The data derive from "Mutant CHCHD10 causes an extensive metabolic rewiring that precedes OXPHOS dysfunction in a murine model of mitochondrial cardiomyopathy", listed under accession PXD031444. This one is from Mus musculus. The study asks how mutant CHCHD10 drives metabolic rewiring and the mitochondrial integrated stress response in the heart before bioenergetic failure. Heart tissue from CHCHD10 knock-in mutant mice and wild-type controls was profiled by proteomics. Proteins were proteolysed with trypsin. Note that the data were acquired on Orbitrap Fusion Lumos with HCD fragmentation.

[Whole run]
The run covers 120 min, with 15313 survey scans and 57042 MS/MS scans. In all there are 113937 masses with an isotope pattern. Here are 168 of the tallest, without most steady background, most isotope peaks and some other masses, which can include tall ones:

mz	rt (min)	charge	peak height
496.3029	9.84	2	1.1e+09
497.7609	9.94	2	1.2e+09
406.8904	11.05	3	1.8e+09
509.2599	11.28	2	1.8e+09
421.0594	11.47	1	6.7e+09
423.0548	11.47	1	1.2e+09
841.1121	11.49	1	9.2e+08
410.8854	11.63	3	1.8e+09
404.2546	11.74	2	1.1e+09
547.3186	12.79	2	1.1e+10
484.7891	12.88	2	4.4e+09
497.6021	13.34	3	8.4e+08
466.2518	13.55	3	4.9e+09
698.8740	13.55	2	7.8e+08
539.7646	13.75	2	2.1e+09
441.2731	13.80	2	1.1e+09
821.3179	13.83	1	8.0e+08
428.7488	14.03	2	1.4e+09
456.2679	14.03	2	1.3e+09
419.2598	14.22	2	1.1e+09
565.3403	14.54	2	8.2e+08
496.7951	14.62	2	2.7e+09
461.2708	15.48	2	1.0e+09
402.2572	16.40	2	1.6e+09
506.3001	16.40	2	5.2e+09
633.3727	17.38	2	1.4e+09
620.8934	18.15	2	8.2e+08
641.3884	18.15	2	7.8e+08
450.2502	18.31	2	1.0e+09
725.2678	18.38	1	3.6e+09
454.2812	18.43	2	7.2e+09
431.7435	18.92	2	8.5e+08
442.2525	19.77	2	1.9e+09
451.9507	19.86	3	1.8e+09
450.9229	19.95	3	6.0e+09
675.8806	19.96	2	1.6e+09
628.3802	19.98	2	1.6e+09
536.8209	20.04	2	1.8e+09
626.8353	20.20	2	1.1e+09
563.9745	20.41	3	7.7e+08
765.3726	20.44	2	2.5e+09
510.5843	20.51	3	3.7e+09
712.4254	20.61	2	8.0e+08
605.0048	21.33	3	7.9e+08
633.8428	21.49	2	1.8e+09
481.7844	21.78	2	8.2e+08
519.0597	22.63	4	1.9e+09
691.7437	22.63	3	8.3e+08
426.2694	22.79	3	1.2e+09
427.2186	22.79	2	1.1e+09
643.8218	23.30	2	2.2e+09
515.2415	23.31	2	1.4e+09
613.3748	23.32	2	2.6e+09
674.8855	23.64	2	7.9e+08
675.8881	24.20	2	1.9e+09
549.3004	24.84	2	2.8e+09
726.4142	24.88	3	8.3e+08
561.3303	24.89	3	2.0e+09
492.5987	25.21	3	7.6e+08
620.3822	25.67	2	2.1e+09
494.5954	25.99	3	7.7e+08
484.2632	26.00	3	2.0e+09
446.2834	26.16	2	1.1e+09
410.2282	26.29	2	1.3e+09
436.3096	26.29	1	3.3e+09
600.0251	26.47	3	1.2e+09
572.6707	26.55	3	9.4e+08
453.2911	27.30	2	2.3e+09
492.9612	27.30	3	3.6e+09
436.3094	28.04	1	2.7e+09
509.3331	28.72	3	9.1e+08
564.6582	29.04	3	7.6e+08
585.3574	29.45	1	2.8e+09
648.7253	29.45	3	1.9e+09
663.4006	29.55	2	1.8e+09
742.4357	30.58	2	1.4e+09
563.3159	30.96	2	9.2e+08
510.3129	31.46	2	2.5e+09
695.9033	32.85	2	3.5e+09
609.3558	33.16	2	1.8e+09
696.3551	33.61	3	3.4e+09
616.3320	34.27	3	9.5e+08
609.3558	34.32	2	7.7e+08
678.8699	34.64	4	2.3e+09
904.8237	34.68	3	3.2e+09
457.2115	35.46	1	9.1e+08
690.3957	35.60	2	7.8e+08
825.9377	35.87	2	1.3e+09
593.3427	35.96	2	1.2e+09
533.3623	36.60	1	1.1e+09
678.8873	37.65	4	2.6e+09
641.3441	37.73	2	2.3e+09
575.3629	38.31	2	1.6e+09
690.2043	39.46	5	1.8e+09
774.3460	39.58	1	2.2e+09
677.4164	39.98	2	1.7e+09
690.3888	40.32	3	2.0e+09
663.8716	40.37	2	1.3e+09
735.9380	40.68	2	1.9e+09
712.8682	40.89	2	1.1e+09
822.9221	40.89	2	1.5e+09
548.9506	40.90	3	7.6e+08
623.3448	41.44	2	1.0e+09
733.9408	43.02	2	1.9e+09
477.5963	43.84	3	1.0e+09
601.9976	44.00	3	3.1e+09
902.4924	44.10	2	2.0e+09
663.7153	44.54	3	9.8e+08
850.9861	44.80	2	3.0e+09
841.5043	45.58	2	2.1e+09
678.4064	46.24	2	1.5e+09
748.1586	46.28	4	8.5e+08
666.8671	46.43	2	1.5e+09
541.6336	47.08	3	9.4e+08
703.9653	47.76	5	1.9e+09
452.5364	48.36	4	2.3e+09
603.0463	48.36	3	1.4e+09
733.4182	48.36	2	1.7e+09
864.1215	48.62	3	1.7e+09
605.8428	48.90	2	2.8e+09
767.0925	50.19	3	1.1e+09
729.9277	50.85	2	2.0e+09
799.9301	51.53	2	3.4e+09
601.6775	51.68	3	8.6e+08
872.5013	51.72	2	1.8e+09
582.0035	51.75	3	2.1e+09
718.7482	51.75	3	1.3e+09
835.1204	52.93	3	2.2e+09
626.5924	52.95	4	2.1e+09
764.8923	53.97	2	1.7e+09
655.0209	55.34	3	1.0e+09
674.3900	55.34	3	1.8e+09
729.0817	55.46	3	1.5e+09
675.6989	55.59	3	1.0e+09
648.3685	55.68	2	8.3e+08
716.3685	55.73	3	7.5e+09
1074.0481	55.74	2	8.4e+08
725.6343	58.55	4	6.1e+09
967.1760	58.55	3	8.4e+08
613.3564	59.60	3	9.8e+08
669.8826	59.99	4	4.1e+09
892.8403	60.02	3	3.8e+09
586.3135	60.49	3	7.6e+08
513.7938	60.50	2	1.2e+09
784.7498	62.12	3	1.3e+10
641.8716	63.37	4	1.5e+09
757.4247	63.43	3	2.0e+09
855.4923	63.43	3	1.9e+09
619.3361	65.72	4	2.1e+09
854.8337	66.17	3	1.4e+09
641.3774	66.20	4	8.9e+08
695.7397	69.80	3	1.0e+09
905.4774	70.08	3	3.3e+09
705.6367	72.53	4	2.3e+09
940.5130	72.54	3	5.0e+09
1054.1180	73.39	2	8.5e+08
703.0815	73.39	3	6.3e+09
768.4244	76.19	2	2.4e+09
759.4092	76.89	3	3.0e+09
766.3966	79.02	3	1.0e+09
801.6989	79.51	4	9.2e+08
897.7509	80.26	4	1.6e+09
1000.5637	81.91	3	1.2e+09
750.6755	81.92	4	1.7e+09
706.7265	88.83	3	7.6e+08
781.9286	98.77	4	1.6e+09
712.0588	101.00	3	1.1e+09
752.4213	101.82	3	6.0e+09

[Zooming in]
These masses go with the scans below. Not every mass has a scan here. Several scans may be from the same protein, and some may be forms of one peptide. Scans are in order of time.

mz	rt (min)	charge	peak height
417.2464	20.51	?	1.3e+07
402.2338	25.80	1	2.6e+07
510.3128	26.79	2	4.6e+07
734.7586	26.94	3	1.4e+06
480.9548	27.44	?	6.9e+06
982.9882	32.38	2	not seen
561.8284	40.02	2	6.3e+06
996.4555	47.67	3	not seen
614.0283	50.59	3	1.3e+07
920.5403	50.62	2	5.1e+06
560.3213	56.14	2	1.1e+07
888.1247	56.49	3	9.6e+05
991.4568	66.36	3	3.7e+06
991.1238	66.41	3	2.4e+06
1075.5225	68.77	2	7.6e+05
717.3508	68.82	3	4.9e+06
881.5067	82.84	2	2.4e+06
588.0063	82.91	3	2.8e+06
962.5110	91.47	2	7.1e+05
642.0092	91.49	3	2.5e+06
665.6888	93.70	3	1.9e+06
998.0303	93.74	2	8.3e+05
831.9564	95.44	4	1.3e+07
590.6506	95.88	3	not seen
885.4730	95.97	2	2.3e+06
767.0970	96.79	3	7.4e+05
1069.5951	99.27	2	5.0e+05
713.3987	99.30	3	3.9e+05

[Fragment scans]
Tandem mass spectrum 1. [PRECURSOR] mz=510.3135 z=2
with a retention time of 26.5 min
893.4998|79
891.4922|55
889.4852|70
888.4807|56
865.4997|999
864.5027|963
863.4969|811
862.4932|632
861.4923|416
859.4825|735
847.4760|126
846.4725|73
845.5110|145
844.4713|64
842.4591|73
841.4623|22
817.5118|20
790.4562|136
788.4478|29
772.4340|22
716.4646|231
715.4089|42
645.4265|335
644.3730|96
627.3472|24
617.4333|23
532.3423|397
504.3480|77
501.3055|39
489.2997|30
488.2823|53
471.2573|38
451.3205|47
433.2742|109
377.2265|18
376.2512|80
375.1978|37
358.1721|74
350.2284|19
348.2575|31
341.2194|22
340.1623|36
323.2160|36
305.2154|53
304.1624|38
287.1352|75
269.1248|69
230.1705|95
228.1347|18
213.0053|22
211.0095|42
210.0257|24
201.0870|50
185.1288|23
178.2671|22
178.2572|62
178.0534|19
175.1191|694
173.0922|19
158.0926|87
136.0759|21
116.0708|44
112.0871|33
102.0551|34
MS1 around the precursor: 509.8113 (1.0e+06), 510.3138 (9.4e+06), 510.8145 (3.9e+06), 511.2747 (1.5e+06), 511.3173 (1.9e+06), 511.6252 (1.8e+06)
Explained peaks: 102.0551 [imm E], 112.0871 [imm R-NH3], 158.0926 [y1-NH3], 175.1191 [y1], 287.1352 [y2-NH3], 304.1624 [y2], 305.2154 [whole tag], 341.2194 [GVLA internal], 348.2575 [a1], 358.1721 [y3-NH3], 375.1978 [y3], 376.2512 [b1], 433.2742 [b2], 471.2573 [y4-NH3], 488.2823 [y4], 501.3055 [parent-H2O++], 504.3480 [a3], 532.3423 [b3], 617.4333 [a4], 627.3472 [y6-NH3], 644.3730 [y6], 645.4265 [b4], 716.4646 [b5], 817.5118 [a6], 845.5110 [b6]
Candidate: [TMTpro]-AGVLAER
Reliability: 0.99
Protein: Small ribosomal subunit protein mS26 (Mrps26, Q80ZS3)

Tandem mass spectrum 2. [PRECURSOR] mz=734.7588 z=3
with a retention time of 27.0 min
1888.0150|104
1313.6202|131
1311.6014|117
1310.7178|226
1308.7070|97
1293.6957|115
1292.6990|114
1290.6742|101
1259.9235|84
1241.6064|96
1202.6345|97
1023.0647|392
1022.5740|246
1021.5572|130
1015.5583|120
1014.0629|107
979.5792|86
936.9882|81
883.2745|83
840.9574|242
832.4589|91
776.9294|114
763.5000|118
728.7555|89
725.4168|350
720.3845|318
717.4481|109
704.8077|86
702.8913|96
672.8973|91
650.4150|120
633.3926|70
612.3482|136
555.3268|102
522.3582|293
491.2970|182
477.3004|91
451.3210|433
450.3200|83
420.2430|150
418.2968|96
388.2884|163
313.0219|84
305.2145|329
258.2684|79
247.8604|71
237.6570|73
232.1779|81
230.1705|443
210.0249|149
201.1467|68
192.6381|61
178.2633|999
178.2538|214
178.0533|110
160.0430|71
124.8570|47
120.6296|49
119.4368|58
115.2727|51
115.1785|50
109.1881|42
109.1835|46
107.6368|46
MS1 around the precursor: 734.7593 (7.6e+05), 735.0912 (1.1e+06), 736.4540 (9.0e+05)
Explained peaks: 305.2145 [whole tag], 420.2430 [b1], 451.3210 [y1], 491.2970 [b3++], 522.3582 [y2], 555.3268 [b4++], 612.3482 [b5++], 633.3926 [y3-NH3], 650.4150 [y3], 720.3845 [b7++], 728.7555 [parent-H2O+++], 763.5000 [y4], 776.9294 [b8++], 840.9574 [b9++], 979.5792 [y6], 1293.6957 [b6-NH3], 1310.7178 [b6]
Candidate: [TMTpro]-DK[TMTpro]EQNSELQAK[TMTpro]
Reliability: 0.99
Protein: Periplakin (Ppl, Q9R269)

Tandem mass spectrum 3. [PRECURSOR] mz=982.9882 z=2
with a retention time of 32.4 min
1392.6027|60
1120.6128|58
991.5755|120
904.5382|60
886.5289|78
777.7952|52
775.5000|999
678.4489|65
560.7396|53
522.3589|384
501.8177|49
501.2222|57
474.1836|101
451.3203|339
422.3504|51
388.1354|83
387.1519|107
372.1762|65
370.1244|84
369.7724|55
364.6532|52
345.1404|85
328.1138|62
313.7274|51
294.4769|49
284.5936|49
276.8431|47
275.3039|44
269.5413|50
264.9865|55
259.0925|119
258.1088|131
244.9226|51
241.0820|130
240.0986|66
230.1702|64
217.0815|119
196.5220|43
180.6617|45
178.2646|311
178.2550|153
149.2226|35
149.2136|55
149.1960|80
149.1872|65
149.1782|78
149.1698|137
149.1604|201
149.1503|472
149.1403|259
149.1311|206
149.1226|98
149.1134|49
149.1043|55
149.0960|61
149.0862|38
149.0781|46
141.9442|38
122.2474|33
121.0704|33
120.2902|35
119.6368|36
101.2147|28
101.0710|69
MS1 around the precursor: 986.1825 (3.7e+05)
Explained peaks: 101.0710 [imm Q], 217.0815 [b2], 328.1138 [b3-NH3], 345.1404 [b3], 370.1244 [EEE-H2O internal], 372.1762 [EEL internal], 387.1519 [EQE internal], 388.1354 [EEE internal], 451.3203 [y1], 474.1836 [b4], 501.2222 [EEEL internal], 522.3589 [y2], 678.4489 [y4], 775.5000 [y5], 886.5289 [y6-H2O], 904.5382 [y6], 991.5755 [y7], 1120.6128 [y8]
Candidate: SEQEEELESEPGVAK[TMTpro]
Reliability: 0.99
Protein: Mitochondrial transcription rescue factor 1 (Mtres1, Q9CQF4)

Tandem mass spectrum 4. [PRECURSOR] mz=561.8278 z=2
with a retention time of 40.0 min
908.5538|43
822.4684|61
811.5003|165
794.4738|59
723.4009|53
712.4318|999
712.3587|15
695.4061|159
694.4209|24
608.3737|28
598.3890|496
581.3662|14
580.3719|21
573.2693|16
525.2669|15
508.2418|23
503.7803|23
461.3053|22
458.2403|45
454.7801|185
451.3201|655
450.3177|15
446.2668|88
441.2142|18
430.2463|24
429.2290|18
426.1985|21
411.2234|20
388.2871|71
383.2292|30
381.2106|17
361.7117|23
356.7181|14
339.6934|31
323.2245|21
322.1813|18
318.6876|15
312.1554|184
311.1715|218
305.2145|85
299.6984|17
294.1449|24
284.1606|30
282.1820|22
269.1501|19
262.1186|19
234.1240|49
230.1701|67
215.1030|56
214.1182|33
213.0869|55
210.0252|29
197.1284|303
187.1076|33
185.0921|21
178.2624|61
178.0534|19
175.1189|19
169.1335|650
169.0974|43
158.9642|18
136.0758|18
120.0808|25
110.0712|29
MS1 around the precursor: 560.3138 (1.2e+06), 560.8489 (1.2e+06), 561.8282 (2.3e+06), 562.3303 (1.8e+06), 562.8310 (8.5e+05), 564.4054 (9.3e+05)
Explained peaks: 120.0808 [imm F], 169.1335 [PV-CO internal], 185.0921 [DP-CO internal], 187.1076 [a2], 197.1284 [PV internal], 213.0869 [DP internal], 214.1182 [VN internal], 215.1030 [b2], 234.1240 [NF-CO internal], 262.1186 [NF internal], 284.1606 [a3], 294.1449 [b3-H2O], 305.2145 [whole tag], 311.1715 [PVN internal], 312.1554 [b3], 383.2292 [a4], 411.2234 [b4], 426.1985 [DPVN internal], 446.2668 [y5-NH3++], 451.3201 [y1], 454.7801 [y5++], 458.2403 [PVNF internal], 503.7803 [y6-NH3++], 508.2418 [b5-NH3], 525.2669 [b5], 581.3662 [y2-NH3], 598.3890 [y2], 694.4209 [y3-H2O], 695.4061 [y3-NH3], 712.4318 [y3], 794.4738 [y4-NH3], 811.5003 [y4], 908.5538 [y5]
Candidate: VDPVNFK[TMTpro]
Reliability: 0.98
Protein: Alpha globin 1 (Hba-a1, Q91VB8) (or a close relative)

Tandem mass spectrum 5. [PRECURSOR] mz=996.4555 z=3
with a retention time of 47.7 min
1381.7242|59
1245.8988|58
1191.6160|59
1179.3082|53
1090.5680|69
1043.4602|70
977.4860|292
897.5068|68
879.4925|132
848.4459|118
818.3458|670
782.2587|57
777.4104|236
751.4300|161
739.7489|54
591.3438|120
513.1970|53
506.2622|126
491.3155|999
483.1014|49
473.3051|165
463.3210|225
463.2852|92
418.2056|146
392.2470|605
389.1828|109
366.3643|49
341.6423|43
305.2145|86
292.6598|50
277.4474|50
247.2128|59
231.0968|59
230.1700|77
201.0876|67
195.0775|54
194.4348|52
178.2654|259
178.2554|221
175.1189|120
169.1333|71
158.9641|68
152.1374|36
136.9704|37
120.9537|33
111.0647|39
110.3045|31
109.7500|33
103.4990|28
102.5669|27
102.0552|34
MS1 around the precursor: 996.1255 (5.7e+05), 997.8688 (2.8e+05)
Explained peaks: 102.0552 [imm E], 175.1189 [y1], 305.2145 [whole tag], 392.2470 [b1], 418.2056 [y3], 463.2852 [b2], 591.3438 [b3], 777.4104 [b5], 818.3458 [y7], 848.4459 [b6], 977.4860 [b7], 1090.5680 [b8]
Candidate: [TMTpro]-SAQGEAEIETEETEM[Oxidation]LTPGMDNER
Reliability: 0.90
Protein: Complement factor I (Cfi, Q61129)

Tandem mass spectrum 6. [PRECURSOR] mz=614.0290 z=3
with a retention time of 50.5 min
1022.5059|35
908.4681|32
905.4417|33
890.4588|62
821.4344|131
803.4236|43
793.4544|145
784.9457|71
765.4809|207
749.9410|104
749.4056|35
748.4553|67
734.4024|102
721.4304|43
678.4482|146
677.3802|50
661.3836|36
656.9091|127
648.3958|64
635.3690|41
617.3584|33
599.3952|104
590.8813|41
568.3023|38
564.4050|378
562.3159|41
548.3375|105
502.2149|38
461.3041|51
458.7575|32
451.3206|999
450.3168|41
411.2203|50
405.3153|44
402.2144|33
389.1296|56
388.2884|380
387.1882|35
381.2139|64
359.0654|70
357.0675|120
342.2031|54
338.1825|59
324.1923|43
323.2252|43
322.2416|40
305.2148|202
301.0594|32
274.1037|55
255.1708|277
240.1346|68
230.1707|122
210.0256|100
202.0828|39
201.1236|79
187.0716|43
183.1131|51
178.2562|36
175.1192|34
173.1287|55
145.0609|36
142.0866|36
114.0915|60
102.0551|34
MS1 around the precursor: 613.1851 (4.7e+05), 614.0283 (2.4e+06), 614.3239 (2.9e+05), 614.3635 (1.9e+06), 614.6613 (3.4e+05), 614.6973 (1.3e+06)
Explained peaks: 102.0551 [imm E], 114.0915 [a1], 142.0866 [b1], 145.0609 [SG internal], 173.1287 [LS-CO internal], 183.1131 [LS-H2O internal], 187.0716 [GE internal], 201.1236 [LS internal], 202.0828 [SN internal], 255.1708 [b2], 274.1037 [SGE internal], 305.2148 [whole tag], 324.1923 [b3-H2O], 342.2031 [b3], 381.2139 [b4-H2O], 387.1882 [LSGE internal], 389.1296 [SGED internal], 451.3206 [y1], 548.3375 [DK[TMTpro] internal], 564.4050 [y2], 590.8813 [y5-NH3++], 599.3952 [y5++], 617.3584 [DK[TMTpro]S-H2O internal], 635.3690 [DK[TMTpro]S internal], 648.3958 [y6-NH3++], 656.9091 [y6++], 677.3802 [EDK[TMTpro] internal], 678.4482 [y3], 721.4304 [y7++], 734.4024 [GEDK[TMTpro] internal], 748.4553 [y4-NH3], 749.9410 [y8++], 765.4809 [y4], 784.9457 [y9-NH3++], 793.4544 [y9++]
Candidate: [Acetyl]-VLSGEDK[TMTpro]SNIK[TMTpro]
Reliability: 0.99
Protein: Alpha globin 1 (Hba-a1, Q91VB8)

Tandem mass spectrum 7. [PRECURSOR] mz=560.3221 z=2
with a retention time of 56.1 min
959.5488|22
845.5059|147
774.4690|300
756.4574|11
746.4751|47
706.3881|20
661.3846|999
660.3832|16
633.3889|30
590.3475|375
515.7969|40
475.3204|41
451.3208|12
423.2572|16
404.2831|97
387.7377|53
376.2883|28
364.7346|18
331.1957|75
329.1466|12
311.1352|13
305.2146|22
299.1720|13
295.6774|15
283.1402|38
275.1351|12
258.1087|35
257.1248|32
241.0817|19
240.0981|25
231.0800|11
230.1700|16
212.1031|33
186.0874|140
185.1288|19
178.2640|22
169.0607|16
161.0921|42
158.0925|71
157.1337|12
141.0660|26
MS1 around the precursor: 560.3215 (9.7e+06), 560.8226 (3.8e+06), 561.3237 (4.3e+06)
Explained peaks: 157.1337 [AL-CO internal], 158.0925 [AN-CO internal], 161.0921 [y2], 185.1288 [AL internal], 186.0874 [AN internal], 257.1248 [y3-H2O], 258.1087 [y3-NH3], 275.1351 [y3], 299.1720 [LAN internal], 305.2146 [whole tag], 329.1466 [y4-NH3], 376.2883 [a1], 404.2831 [b1], 475.3204 [b2], 590.3475 [b3], 633.3889 [a4], 661.3846 [b4], 746.4751 [a5], 756.4574 [b5-H2O], 774.4690 [b5], 845.5059 [b6], 959.5488 [b7]
Candidate: [TMTpro]-VADALANAA
Reliability: 0.99
Protein: Alpha globin 1 (Hba-a1, Q91VB8)

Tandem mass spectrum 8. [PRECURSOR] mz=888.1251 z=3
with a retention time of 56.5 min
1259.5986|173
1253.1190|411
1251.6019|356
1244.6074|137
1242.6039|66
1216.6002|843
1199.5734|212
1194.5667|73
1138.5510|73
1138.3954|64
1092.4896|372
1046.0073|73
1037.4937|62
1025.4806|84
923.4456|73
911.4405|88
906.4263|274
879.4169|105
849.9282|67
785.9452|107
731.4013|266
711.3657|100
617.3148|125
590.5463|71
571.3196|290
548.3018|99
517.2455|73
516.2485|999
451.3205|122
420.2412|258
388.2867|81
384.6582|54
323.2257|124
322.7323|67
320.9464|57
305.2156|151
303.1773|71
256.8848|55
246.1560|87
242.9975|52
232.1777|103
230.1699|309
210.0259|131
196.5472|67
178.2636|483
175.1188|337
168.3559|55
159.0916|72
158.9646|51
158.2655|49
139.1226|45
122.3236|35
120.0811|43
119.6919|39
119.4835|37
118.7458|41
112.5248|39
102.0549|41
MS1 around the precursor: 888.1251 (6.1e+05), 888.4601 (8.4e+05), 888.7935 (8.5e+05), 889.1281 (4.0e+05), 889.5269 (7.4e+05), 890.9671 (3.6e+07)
Explained peaks: 102.0549 [imm E], 159.0916 [imm W], 175.1188 [y1], 303.1773 [y2], 305.2156 [whole tag], 420.2412 [b1], 548.3018 [b2], 617.3148 [y4], 711.3657 [b3], 785.9452 [b8++], 906.4263 [y7], 911.4405 [b5], 1025.4806 [b6], 1092.4896 [y9], 1244.6074 [b16++]
Candidate: [TMTpro]-DQYAENLK[TMTpro]GESAMWQQR
Reliability: 0.99
Protein: Golgin subfamily A member 2 (Golga2, Q921M4)

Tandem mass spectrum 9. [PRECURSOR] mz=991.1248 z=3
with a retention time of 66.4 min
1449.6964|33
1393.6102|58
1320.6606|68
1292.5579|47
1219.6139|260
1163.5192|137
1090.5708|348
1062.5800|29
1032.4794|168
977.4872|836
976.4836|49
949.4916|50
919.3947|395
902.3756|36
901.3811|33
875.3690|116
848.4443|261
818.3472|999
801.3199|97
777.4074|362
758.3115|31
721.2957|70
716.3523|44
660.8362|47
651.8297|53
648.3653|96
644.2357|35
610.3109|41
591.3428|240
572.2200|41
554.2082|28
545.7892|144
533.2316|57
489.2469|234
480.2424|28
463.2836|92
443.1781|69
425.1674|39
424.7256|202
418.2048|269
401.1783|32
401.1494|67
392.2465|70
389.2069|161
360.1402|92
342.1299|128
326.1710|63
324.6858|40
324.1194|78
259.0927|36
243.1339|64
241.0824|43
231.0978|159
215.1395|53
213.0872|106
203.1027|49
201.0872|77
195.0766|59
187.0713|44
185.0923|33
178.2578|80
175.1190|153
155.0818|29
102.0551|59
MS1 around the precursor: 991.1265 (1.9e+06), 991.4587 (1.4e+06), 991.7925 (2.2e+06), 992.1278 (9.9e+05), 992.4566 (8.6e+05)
Relative to scan 5, this peptide measures about 15.99 Da lighter. The peaks in common include that scan's b3, b5, b6, b7, b8, y1, y3 and y7.
Explained peaks: 102.0551 [imm E], 155.0818 [PG internal], 175.1190 [y1], 187.0713 [GE internal], 201.0872 [EA internal], 203.1027 [ET-CO internal], 213.0872 [ET-H2O internal], 215.1395 [LT internal], 231.0978 [ET internal], 241.0824 [EE-H2O internal], 243.1339 [EI internal], 259.0927 [EE internal], 342.1299 [ETE-H2O internal], 360.1402 [ETE internal], 392.2465 [b1], 401.1494 [PGMD internal], 401.1783 [y3-NH3], 418.2048 [y3], 463.2836 [b2], 533.2316 [y4], 591.3428 [b3], 644.2357 [PGMDNE internal], 648.3653 [b4], 721.2957 [y6], 777.4074 [b5], 801.3199 [y7-NH3], 818.3472 [y7], 848.4443 [b6], 901.3811 [y8-H2O], 902.3756 [y8-NH3], 919.3947 [y8], 949.4916 [a7], 977.4872 [b7], 1032.4794 [y9], 1062.5800 [a8], 1090.5708 [b8], 1163.5192 [y10], 1219.6139 [b9], 1292.5579 [y11], 1320.6606 [b10], 1393.6102 [y12], 1449.6964 [b11]
Candidate: [TMTpro]-SAQGEAEIETEETEMLTPGMDNER
Reliability: 0.99
Protein: Complement factor I (Cfi, Q61129)

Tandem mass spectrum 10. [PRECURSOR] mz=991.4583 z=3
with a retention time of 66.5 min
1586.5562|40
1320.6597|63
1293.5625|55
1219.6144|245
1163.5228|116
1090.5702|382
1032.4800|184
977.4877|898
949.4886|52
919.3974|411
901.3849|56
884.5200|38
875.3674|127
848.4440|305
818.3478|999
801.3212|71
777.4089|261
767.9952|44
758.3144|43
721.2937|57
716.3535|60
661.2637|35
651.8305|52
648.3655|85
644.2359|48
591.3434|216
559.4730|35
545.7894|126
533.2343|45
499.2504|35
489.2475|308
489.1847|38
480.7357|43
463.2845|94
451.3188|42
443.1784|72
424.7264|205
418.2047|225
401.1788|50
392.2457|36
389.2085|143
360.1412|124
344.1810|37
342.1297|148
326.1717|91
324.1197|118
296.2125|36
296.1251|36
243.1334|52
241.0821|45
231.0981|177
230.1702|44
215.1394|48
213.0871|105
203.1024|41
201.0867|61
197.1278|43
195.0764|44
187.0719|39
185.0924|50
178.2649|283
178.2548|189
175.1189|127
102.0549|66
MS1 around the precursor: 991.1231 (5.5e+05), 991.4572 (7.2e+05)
Explained peaks: 102.0549 [imm E], 175.1189 [y1], 187.0719 [GE internal], 197.1278 [LT-H2O internal], 201.0867 [EA internal], 203.1024 [ET-CO internal], 213.0871 [ET-H2O internal], 215.1394 [LT internal], 231.0981 [ET internal], 243.1334 [EI internal], 326.1717 [IET-H2O internal], 342.1297 [ETE-H2O internal], 344.1810 [IET internal], 360.1412 [ETE internal], 392.2457 [b1], 401.1788 [y3-NH3], 418.2047 [y3], 463.2845 [b2], 489.1847 [ETEE internal], 533.2343 [y4], 591.3434 [b3], 644.2359 [PGMDNE internal], 648.3655 [b4], 721.2937 [y6], 777.4089 [b5], 801.3212 [y7-NH3], 818.3478 [y7], 848.4440 [b6], 901.3849 [y8-H2O], 919.3974 [y8], 949.4886 [a7], 977.4877 [b7], 1032.4800 [y9], 1090.5702 [b8], 1163.5228 [y10], 1219.6144 [b9], 1320.6597 [b10]
Candidate: [TMTpro]-SAQGEAEIETEETEMLTPGMDNER via the M+1 peak
Reliability: 0.99
Protein: Complement factor I (Cfi, Q61129)

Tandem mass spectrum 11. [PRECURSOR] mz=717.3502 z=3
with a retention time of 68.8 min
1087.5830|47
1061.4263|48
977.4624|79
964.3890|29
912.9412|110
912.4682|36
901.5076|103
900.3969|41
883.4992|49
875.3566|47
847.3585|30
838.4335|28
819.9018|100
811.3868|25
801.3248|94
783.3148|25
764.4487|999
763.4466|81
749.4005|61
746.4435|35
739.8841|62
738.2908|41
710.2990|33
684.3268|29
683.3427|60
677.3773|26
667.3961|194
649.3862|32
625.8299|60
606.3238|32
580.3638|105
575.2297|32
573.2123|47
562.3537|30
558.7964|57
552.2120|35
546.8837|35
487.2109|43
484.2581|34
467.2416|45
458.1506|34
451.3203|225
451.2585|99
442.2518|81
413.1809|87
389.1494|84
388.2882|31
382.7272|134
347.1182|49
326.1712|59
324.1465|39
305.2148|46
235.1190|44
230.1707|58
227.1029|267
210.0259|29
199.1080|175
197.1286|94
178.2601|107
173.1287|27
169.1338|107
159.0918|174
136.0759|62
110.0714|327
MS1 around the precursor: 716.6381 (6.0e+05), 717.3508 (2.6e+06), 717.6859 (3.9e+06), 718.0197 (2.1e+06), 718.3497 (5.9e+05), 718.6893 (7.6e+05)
Explained peaks: 110.0714 [imm H], 136.0759 [imm Y], 159.0918 [imm W], 169.1338 [a2], 197.1286 [b2], 199.1080 [PE-CO internal], 227.1029 [PE internal], 235.1190 [HP internal], 305.2148 [whole tag], 324.1465 [WH internal], 326.1712 [b3], 347.1182 [WC[Carbamidomethyl] internal], 382.7272 [y4++], 389.1494 [C[Carbamidomethyl]LD internal], 413.1809 [PEW internal], 442.2518 [y5-H2O++], 451.2585 [y5++], 451.3203 [y1], 487.2109 [YWH internal], 552.2120 [C[Carbamidomethyl]LDY internal], 562.3537 [y2-H2O], 573.2123 [PEWC[Carbamidomethyl] internal], 575.2297 [WC[Carbamidomethyl]LD internal], 580.3638 [y2], 625.8299 [y7++], 649.3862 [y3-H2O], 667.3961 [y3], 683.3427 [y8++], 684.3268 [y13+++], 739.8841 [y9++], 746.4435 [y4-H2O], 764.4487 [y4], 801.3248 [PEWC[Carbamidomethyl]LD internal], 811.3868 [y10-NH3++], 819.9018 [y10++], 883.4992 [y5-H2O], 900.3969 [b7], 901.5076 [y5], 912.9412 [y11++], 977.4624 [y12++], 1087.5830 [y6]
Candidate: VPEWC[Carbamidomethyl]LDYWHPSEK[TMTpro]
Reliability: 0.99
Protein: NADH dehydrogenase [ubiquinone] 1 beta subcomplex subunit 9 (Ndufb9, Q9CQJ8)

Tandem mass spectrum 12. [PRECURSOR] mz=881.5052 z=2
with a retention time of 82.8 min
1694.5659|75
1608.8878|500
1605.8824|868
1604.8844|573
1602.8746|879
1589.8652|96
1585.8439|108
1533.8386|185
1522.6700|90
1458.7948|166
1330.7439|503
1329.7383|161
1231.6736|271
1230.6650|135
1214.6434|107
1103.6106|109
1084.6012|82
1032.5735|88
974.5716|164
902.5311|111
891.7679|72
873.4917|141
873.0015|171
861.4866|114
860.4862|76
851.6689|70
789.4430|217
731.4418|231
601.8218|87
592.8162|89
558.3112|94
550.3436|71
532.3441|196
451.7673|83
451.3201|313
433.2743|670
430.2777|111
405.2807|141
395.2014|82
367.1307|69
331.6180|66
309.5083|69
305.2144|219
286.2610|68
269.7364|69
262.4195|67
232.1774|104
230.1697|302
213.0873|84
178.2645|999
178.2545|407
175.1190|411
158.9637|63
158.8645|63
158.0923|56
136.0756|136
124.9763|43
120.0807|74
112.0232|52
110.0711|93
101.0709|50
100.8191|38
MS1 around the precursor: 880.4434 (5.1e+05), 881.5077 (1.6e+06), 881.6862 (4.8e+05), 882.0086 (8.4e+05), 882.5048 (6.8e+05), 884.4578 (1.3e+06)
Explained peaks: 101.0709 [imm Q], 158.0923 [y1-NH3], 175.1190 [y1], 305.2144 [whole tag], 405.2807 [a1], 430.2777 [y4], 433.2743 [b1], 532.3441 [b2], 731.4418 [y7], 789.4430 [b4], 860.4862 [y8], 902.5311 [b5], 1084.6012 [y10-H2O], 1230.6650 [y11], 1329.7383 [y12]
Candidate: [TMTpro]-QVQELETSLAALR
Reliability: 0.99
Protein: Golgin subfamily A member 2 (Golga2, Q921M4)

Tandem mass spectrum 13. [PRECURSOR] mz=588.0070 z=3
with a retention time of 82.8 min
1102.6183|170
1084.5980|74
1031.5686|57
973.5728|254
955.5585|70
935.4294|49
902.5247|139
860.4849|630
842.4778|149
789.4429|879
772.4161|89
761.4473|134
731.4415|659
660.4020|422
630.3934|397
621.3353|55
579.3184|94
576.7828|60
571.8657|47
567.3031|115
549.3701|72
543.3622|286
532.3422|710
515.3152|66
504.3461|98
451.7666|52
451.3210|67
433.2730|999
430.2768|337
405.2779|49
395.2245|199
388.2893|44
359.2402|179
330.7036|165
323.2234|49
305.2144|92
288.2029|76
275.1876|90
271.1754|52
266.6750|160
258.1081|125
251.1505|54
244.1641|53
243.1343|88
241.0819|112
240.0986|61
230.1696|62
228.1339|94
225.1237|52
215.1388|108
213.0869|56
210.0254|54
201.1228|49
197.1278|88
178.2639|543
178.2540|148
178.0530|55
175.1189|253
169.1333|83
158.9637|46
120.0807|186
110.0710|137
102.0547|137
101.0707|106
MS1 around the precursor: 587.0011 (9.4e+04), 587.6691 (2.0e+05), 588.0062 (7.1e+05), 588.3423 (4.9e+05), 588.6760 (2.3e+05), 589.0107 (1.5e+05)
The same neutral mass as scan 12, at another charge and at about the same time. Shared peaks include scan 12's b1, b2, b4, b5, y1, y4, y7 and y8.
Explained peaks: 101.0707 [imm Q], 102.0547 [imm E], 175.1189 [y1], 201.1228 [SL internal], 215.1388 [EL-CO internal], 225.1237 [EL-H2O internal], 228.1339 [VQ internal], 240.0986 [QE-H2O internal], 243.1343 [EL internal], 258.1081 [QE internal], 271.1754 [y2-NH3], 288.2029 [y2], 305.2144 [whole tag], 359.2402 [y3], 405.2779 [a1], 430.2768 [y4], 433.2730 [b1], 504.3461 [a2], 515.3152 [b2-NH3], 532.3422 [b2], 543.3622 [y5], 630.3934 [y6], 660.4020 [b3], 731.4415 [y7], 761.4473 [a4], 772.4161 [b4-NH3], 789.4429 [b4], 842.4778 [y8-H2O], 860.4849 [y8], 902.5247 [b5], 955.5585 [y9-H2O], 973.5728 [y9], 1031.5686 [b6], 1084.5980 [y10-H2O], 1102.6183 [y10]
Candidate: [TMTpro]-QVQELETSLAALR
Reliability: 0.99
Protein: Golgin subfamily A member 2 (Golga2, Q921M4)

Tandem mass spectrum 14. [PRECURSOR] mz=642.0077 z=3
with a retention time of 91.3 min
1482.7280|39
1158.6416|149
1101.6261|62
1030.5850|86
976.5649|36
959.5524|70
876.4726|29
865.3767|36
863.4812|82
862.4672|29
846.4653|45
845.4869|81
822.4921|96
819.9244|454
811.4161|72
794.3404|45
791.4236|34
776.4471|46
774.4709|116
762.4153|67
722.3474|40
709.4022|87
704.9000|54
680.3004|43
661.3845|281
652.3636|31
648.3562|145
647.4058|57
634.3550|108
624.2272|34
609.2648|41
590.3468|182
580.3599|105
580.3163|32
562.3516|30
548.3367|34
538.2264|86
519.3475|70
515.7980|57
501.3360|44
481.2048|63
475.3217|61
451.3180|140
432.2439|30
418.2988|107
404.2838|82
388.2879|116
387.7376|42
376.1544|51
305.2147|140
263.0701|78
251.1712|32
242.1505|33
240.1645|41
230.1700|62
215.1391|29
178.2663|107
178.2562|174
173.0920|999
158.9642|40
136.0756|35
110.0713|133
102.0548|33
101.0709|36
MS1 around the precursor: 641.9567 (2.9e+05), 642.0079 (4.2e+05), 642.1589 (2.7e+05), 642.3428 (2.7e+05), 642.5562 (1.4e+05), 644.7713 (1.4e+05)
Compared with scan 7, the neutral mass is about 804.37 Da heavier. Shared peaks include scan 7's b1, b2, b3, b4, b5 and b7.
Explained peaks: 110.0713 [imm H], 173.0920 [y2], 305.2147 [whole tag], 404.2838 [b1], 475.3217 [b2], 481.2048 [HLDD internal], 562.3516 [a3], 590.3468 [b3], 648.3562 [b11++], 661.3845 [b4], 704.9000 [b12++], 762.4153 [b13++], 774.4709 [b5], 811.4161 [b14-NH3++], 819.9244 [b14++], 876.4726 [b15++], 959.5524 [b7], 1030.5850 [b8], 1101.6261 [b9], 1158.6416 [b10]
Candidate: [TMTpro]-VADALANAAGHLDDLPG
Reliability: 0.99
Protein: Alpha globin 1 (Hba-a1, Q91VB8)

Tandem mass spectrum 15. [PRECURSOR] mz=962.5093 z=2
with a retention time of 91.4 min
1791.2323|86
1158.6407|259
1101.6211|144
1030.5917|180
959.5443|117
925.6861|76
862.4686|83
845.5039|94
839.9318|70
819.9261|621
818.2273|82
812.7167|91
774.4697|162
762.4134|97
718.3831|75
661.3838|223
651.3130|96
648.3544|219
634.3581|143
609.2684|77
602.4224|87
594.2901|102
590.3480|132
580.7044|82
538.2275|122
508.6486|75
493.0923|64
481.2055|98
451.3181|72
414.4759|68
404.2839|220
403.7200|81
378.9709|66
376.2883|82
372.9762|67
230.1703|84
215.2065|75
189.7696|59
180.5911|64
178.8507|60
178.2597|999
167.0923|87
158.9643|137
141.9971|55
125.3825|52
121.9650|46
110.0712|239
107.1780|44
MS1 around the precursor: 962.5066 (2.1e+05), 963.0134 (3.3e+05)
Same neutral mass as scan 14, in a different charge state and at about the same time. The peaks in common include that scan's b5, b7, b8, b9, b10, b11++, b13++ and b14++.
Explained peaks: 110.0712 [imm H], 376.2883 [a1], 404.2839 [b1], 481.2055 [HLDD internal], 590.3480 [b3], 648.3544 [b11++], 661.3838 [b4], 762.4134 [b13++], 774.4697 [b5], 819.9261 [b14++], 845.5039 [b6], 959.5443 [b7], 1030.5917 [b8], 1101.6211 [b9], 1158.6407 [b10]
Candidate: [TMTpro]-VADALANAAGHLDDLPG
Reliability: 0.99
Protein: Alpha globin 1 (Hba-a1, Q91VB8)

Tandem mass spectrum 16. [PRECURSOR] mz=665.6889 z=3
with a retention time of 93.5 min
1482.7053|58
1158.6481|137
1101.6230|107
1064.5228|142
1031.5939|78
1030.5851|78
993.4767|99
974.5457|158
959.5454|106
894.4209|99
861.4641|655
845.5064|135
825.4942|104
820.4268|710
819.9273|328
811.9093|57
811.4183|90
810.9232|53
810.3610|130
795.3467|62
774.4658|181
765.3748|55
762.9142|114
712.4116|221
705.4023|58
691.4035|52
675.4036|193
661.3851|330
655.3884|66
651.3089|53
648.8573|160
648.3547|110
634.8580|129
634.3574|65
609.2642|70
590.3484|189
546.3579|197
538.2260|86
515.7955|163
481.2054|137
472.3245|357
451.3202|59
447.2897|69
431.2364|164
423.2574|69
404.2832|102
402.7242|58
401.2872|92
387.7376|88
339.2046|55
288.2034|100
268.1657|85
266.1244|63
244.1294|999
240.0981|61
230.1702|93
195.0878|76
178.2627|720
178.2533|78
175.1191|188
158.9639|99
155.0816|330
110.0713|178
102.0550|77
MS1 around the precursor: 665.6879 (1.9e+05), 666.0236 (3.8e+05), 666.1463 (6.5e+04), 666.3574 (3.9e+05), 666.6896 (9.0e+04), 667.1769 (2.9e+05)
Against scan 15, the neutral mass is about 71.04 Da heavier. Recurring here: scan 15's b5, b6, b7, b8, b9, b10, b11++ and b14++.
Explained peaks: 110.0713 [imm H], 244.1294 [y3], 266.1244 [AGH internal], 268.1657 [LPG internal], 339.2046 [y4-H2O], 404.2832 [b1], 481.2054 [HLDD internal], 590.3484 [b3], 648.3547 [b11++], 648.8573 [b11++ isotope], 661.3851 [b4], 774.4658 [b5], 810.9232 [b14-H2O++], 811.4183 [b14-NH3++], 819.9273 [b14++], 845.5064 [b6], 959.5454 [b7], 1030.5851 [b8], 1031.5939 [b8 isotope], 1101.6230 [b9], 1158.6481 [b10]
Candidate: [TMTpro]-VADALANAAGHLDDLPGA
Reliability: 0.99
Protein: Alpha globin 1 (Hba-a1, Q91VB8)

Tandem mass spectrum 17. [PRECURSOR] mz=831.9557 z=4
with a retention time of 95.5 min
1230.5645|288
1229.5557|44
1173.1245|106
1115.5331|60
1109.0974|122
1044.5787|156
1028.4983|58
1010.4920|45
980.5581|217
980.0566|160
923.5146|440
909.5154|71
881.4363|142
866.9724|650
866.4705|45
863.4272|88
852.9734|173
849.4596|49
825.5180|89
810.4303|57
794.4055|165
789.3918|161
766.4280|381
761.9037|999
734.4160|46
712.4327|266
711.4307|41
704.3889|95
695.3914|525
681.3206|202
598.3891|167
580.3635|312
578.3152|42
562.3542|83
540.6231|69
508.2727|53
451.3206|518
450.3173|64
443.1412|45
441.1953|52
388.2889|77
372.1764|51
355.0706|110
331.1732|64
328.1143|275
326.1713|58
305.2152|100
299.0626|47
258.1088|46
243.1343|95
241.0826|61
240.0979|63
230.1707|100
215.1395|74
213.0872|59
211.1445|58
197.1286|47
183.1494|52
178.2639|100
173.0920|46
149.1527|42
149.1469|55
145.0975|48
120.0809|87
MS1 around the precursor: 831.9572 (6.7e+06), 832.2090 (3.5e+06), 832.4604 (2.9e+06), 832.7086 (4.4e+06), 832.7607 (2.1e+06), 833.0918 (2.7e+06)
Explained peaks: 120.0809 [imm F], 145.0975 [TA-CO internal], 173.0920 [TA internal], 183.1494 [PL-CO internal], 197.1286 [PV internal], 211.1445 [PL internal], 213.0872 [DP internal], 215.1395 [LT internal], 240.0979 [EQ-H2O internal], 243.1343 [LE internal], 258.1088 [EQ internal], 305.2152 [whole tag], 326.1713 [DPL internal], 331.1732 [b3], 372.1764 [LEE internal], 451.3206 [y1], 508.2727 [b10+++], 540.6231 [b11+++], 562.3542 [y2-H2O], 578.3152 [b12+++], 580.3635 [y2], 695.3914 [y3], 704.3889 [b9++], 734.4160 [DWK[TMTpro] internal], 761.9037 [b10++], 766.4280 [y4], 789.3918 [b7], 810.4303 [b11++], 849.4596 [y5-H2O], 866.9724 [b12++], 923.5146 [b13++], 980.0566 [b14++], 980.5581 [y6], 1044.5787 [b15++], 1109.0974 [b16++], 1173.1245 [b17++]
Candidate: SSRPVFDWK[TMTpro]DPLILEEQLTADEK[TMTpro]
Reliability: 0.99
Protein: Glutaryl-CoA dehydrogenase, mitochondrial (Gcdh, Q60759)

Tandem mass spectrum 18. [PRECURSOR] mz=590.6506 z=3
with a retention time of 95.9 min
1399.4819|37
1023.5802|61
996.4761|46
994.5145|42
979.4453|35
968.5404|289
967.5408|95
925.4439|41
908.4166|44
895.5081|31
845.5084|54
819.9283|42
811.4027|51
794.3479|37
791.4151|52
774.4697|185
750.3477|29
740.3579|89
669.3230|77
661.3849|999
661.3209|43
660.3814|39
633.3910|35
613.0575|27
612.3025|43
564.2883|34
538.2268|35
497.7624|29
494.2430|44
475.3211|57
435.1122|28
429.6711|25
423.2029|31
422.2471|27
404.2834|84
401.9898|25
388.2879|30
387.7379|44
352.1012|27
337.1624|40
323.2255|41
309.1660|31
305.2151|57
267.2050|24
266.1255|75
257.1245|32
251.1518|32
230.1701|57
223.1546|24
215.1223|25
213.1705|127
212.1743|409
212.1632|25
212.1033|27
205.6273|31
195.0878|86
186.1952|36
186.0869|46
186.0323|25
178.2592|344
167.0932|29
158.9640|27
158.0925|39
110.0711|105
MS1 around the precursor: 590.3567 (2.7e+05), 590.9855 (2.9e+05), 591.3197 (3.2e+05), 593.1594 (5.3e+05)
Relative to scan 14, this peptide measures about 154.07 Da lighter. The peaks in common include that scan's b1, b2, b4, b5 and b14++.
Explained peaks: 110.0711 [imm H], 158.0925 [AN-CO internal], 167.0932 [GH-CO internal], 186.0869 [AN internal], 195.0878 [GH internal], 223.1546 [HL-CO internal], 251.1518 [HL internal], 257.1245 [ANA internal], 266.1255 [AGH internal], 305.2151 [whole tag], 337.1624 [AAGH internal], 404.2834 [b1], 423.2029 [GHLD internal], 475.3211 [b2], 612.3025 [y5], 633.3910 [a4], 661.3849 [b4], 669.3230 [y6], 740.3579 [y7], 774.4697 [b5], 811.4027 [y8], 819.9283 [b14++], 845.5084 [b6], 908.4166 [y9-NH3], 925.4439 [y9], 979.4453 [y10-NH3], 996.4761 [y10]
Candidate: [TMTpro]-VADALANAAGHLDDL
Reliability: 0.99
Protein: Alpha globin 1 (Hba-a1, Q91VB8)

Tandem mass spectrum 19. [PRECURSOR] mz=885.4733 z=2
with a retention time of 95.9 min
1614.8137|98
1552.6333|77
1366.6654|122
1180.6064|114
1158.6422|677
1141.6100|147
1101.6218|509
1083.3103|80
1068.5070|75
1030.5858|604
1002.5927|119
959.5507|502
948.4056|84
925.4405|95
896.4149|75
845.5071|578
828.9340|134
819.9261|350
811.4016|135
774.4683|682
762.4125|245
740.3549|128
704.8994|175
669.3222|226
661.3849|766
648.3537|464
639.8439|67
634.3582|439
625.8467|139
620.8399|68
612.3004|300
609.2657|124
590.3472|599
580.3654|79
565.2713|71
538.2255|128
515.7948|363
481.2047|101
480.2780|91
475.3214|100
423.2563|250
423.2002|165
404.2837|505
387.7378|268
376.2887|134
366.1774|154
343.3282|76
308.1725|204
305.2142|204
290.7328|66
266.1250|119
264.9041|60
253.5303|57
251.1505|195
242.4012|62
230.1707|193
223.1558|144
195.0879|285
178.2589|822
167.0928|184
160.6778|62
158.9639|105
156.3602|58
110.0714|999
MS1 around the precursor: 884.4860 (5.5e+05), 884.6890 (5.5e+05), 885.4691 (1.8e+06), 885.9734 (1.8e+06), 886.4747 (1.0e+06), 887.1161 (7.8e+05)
The same neutral mass as scan 18, at another charge and at about the same time. Recurring here: scan 18's b5, b6, b14++, y5, y6, y7, y8 and y9.
Explained peaks: 110.0714 [imm H], 167.0928 [GH-CO internal], 195.0879 [GH internal], 223.1558 [HL-CO internal], 251.1505 [HL internal], 266.1250 [AGH internal], 305.2142 [whole tag], 308.1725 [GHL internal], 366.1774 [HLD internal], 376.2887 [a1], 404.2837 [b1], 423.2002 [GHLD internal], 475.3214 [b2], 481.2047 [HLDD internal], 590.3472 [b3], 612.3004 [y5], 639.8439 [b11-NH3++], 648.3537 [b11++], 661.3849 [b4], 669.3222 [y6], 704.8994 [b12++], 740.3549 [y7], 762.4125 [b13++], 774.4683 [b5], 811.4016 [y8], 819.9261 [b14++], 845.5071 [b6], 925.4405 [y9], 959.5507 [b7], 1002.5927 [a8], 1030.5858 [b8], 1101.6218 [b9], 1141.6100 [b10-NH3], 1158.6422 [b10], 1180.6064 [y12], 1366.6654 [y14]
Candidate: [TMTpro]-VADALANAAGHLDDL
Reliability: 0.99
Protein: Alpha globin 1 (Hba-a1, Q91VB8)

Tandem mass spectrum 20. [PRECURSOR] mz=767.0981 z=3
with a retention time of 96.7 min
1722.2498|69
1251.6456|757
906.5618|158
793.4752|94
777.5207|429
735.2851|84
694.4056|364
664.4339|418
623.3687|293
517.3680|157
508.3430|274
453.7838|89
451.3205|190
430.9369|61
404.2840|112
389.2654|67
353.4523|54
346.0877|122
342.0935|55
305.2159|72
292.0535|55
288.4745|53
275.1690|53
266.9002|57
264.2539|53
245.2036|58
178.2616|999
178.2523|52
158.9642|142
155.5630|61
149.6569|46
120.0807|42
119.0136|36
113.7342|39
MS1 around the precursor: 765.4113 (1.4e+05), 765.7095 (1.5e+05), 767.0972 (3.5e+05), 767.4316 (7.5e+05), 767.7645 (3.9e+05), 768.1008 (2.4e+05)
Explained peaks: 120.0807 [imm F], 305.2159 [whole tag], 346.0877 [DDD internal], 404.2840 [b1], 451.3205 [y1], 508.3430 [y2], 517.3680 [b2], 623.3687 [y3], 664.4339 [b3], 694.4056 [y4], 777.5207 [b4], 793.4752 [y5], 906.5618 [b5], 1251.6456 [b8]
Candidate: [TMTpro]-VIFLEDDDIAAVADGK[TMTpro]
Reliability: 0.99
Protein: Glutamine--fructose-6-phosphate aminotransferase [isomerizing] 2 (Gfpt2, Q9Z2Z9)

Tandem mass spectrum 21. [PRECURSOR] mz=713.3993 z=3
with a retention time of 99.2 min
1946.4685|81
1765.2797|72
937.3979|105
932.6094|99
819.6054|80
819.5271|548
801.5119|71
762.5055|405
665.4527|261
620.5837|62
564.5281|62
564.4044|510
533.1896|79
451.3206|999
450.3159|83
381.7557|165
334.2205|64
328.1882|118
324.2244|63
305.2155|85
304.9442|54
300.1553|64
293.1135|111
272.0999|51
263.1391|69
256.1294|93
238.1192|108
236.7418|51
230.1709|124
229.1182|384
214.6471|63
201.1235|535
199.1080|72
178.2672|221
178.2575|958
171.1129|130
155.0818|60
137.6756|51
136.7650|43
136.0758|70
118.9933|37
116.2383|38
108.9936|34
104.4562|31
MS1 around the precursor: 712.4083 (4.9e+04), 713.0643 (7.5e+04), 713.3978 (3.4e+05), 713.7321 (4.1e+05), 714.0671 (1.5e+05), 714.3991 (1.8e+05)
Explained peaks: 136.0758 [imm Y], 155.0818 [GP internal], 171.1129 [LG internal], 199.1080 [PT internal], 201.1235 [a2], 229.1182 [b2], 238.1192 [GPT-H2O internal], 256.1294 [GPT internal], 263.1391 [VY internal], 293.1135 [YE internal], 300.1553 [GEL internal], 305.2155 [whole tag], 324.2244 [y3-H2O++], 328.1882 [b3], 381.7557 [y4++], 451.3206 [y1], 564.4044 [y2], 665.4527 [y3], 762.5055 [y4], 801.5119 [y5-H2O], 819.5271 [y5], 932.6094 [y6], 937.3979 [b8]
Candidate: DIVYEMGELGVLGPTIK[TMTpro]
Reliability: 0.99
Protein: Glutaryl-CoA dehydrogenase, mitochondrial (Gcdh, Q60759)

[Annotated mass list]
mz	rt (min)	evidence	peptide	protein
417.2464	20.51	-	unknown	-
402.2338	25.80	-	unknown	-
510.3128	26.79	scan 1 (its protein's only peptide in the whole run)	[TMTpro]-AGVLAER	Mrps26 (rests on one peptide)
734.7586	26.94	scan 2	[TMTpro]-DK[TMTpro]EQNSELQAK[TMTpro]	Ppl
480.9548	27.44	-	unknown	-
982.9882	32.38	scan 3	SEQEEELESEPGVAK[TMTpro]	Mtres1
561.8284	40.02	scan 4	VDPVNFK[TMTpro]	Hba-a1 (or a close relative)
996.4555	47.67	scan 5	[TMTpro]-SAQGEAEIETEETEM[Oxidation]LTPGMDNER	Cfi
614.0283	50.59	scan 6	[Acetyl]-VLSGEDK[TMTpro]SNIK[TMTpro]	Hba-a1
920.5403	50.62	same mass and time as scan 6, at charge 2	[Acetyl]-VLSGEDK[TMTpro]SNIK[TMTpro]	Hba-a1
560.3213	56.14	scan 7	[TMTpro]-VADALANAA	Hba-a1
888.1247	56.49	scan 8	[TMTpro]-DQYAENLK[TMTpro]GESAMWQQR	Golga2
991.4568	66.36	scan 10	[TMTpro]-SAQGEAEIETEETEMLTPGMDNER via the M+1 peak	Cfi
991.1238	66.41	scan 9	[TMTpro]-SAQGEAEIETEETEMLTPGMDNER	Cfi
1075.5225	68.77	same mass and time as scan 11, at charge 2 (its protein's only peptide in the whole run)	VPEWC[Carbamidomethyl]LDYWHPSEK[TMTpro]	Ndufb9 (rests on one peptide)
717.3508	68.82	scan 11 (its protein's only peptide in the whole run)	VPEWC[Carbamidomethyl]LDYWHPSEK[TMTpro]	Ndufb9 (rests on one peptide)
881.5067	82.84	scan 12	[TMTpro]-QVQELETSLAALR	Golga2
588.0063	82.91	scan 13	[TMTpro]-QVQELETSLAALR	Golga2
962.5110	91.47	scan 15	[TMTpro]-VADALANAAGHLDDLPG	Hba-a1
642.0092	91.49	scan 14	[TMTpro]-VADALANAAGHLDDLPG	Hba-a1
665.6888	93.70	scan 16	[TMTpro]-VADALANAAGHLDDLPGA	Hba-a1
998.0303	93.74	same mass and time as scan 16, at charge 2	[TMTpro]-VADALANAAGHLDDLPGA	Hba-a1
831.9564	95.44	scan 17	SSRPVFDWK[TMTpro]DPLILEEQLTADEK[TMTpro]	Gcdh
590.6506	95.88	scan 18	[TMTpro]-VADALANAAGHLDDL	Hba-a1
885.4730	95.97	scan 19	[TMTpro]-VADALANAAGHLDDL	Hba-a1
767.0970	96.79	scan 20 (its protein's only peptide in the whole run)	[TMTpro]-VIFLEDDDIAAVADGK[TMTpro]	Gfpt2 (rests on one peptide)
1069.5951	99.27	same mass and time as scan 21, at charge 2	DIVYEMGELGVLGPTIK[TMTpro]	Gcdh
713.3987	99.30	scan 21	DIVYEMGELGVLGPTIK[TMTpro]	Gcdh

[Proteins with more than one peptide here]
- Scans 4, 6, 7, 14, 15, 16, 18 and 19: 6 peptides of Alpha globin 1 (Hba-a1, Q91VB8). These scans cover residues 2-12, 63-80 and 94-100 of its 142 residues. 1 of the peptides could also come from a close relative.
- Scans 8, 12 and 13: 2 peptides of Golgin subfamily A member 2 (Golga2, Q921M4). These scans cover residues 394-410 and 431-443 of its 999 residues.
- Scans 17 and 21: 2 peptides of Glutaryl-CoA dehydrogenase, mitochondrial (Gcdh, Q60759). These scans cover residues 43-65 and 95-111 of its 438 residues.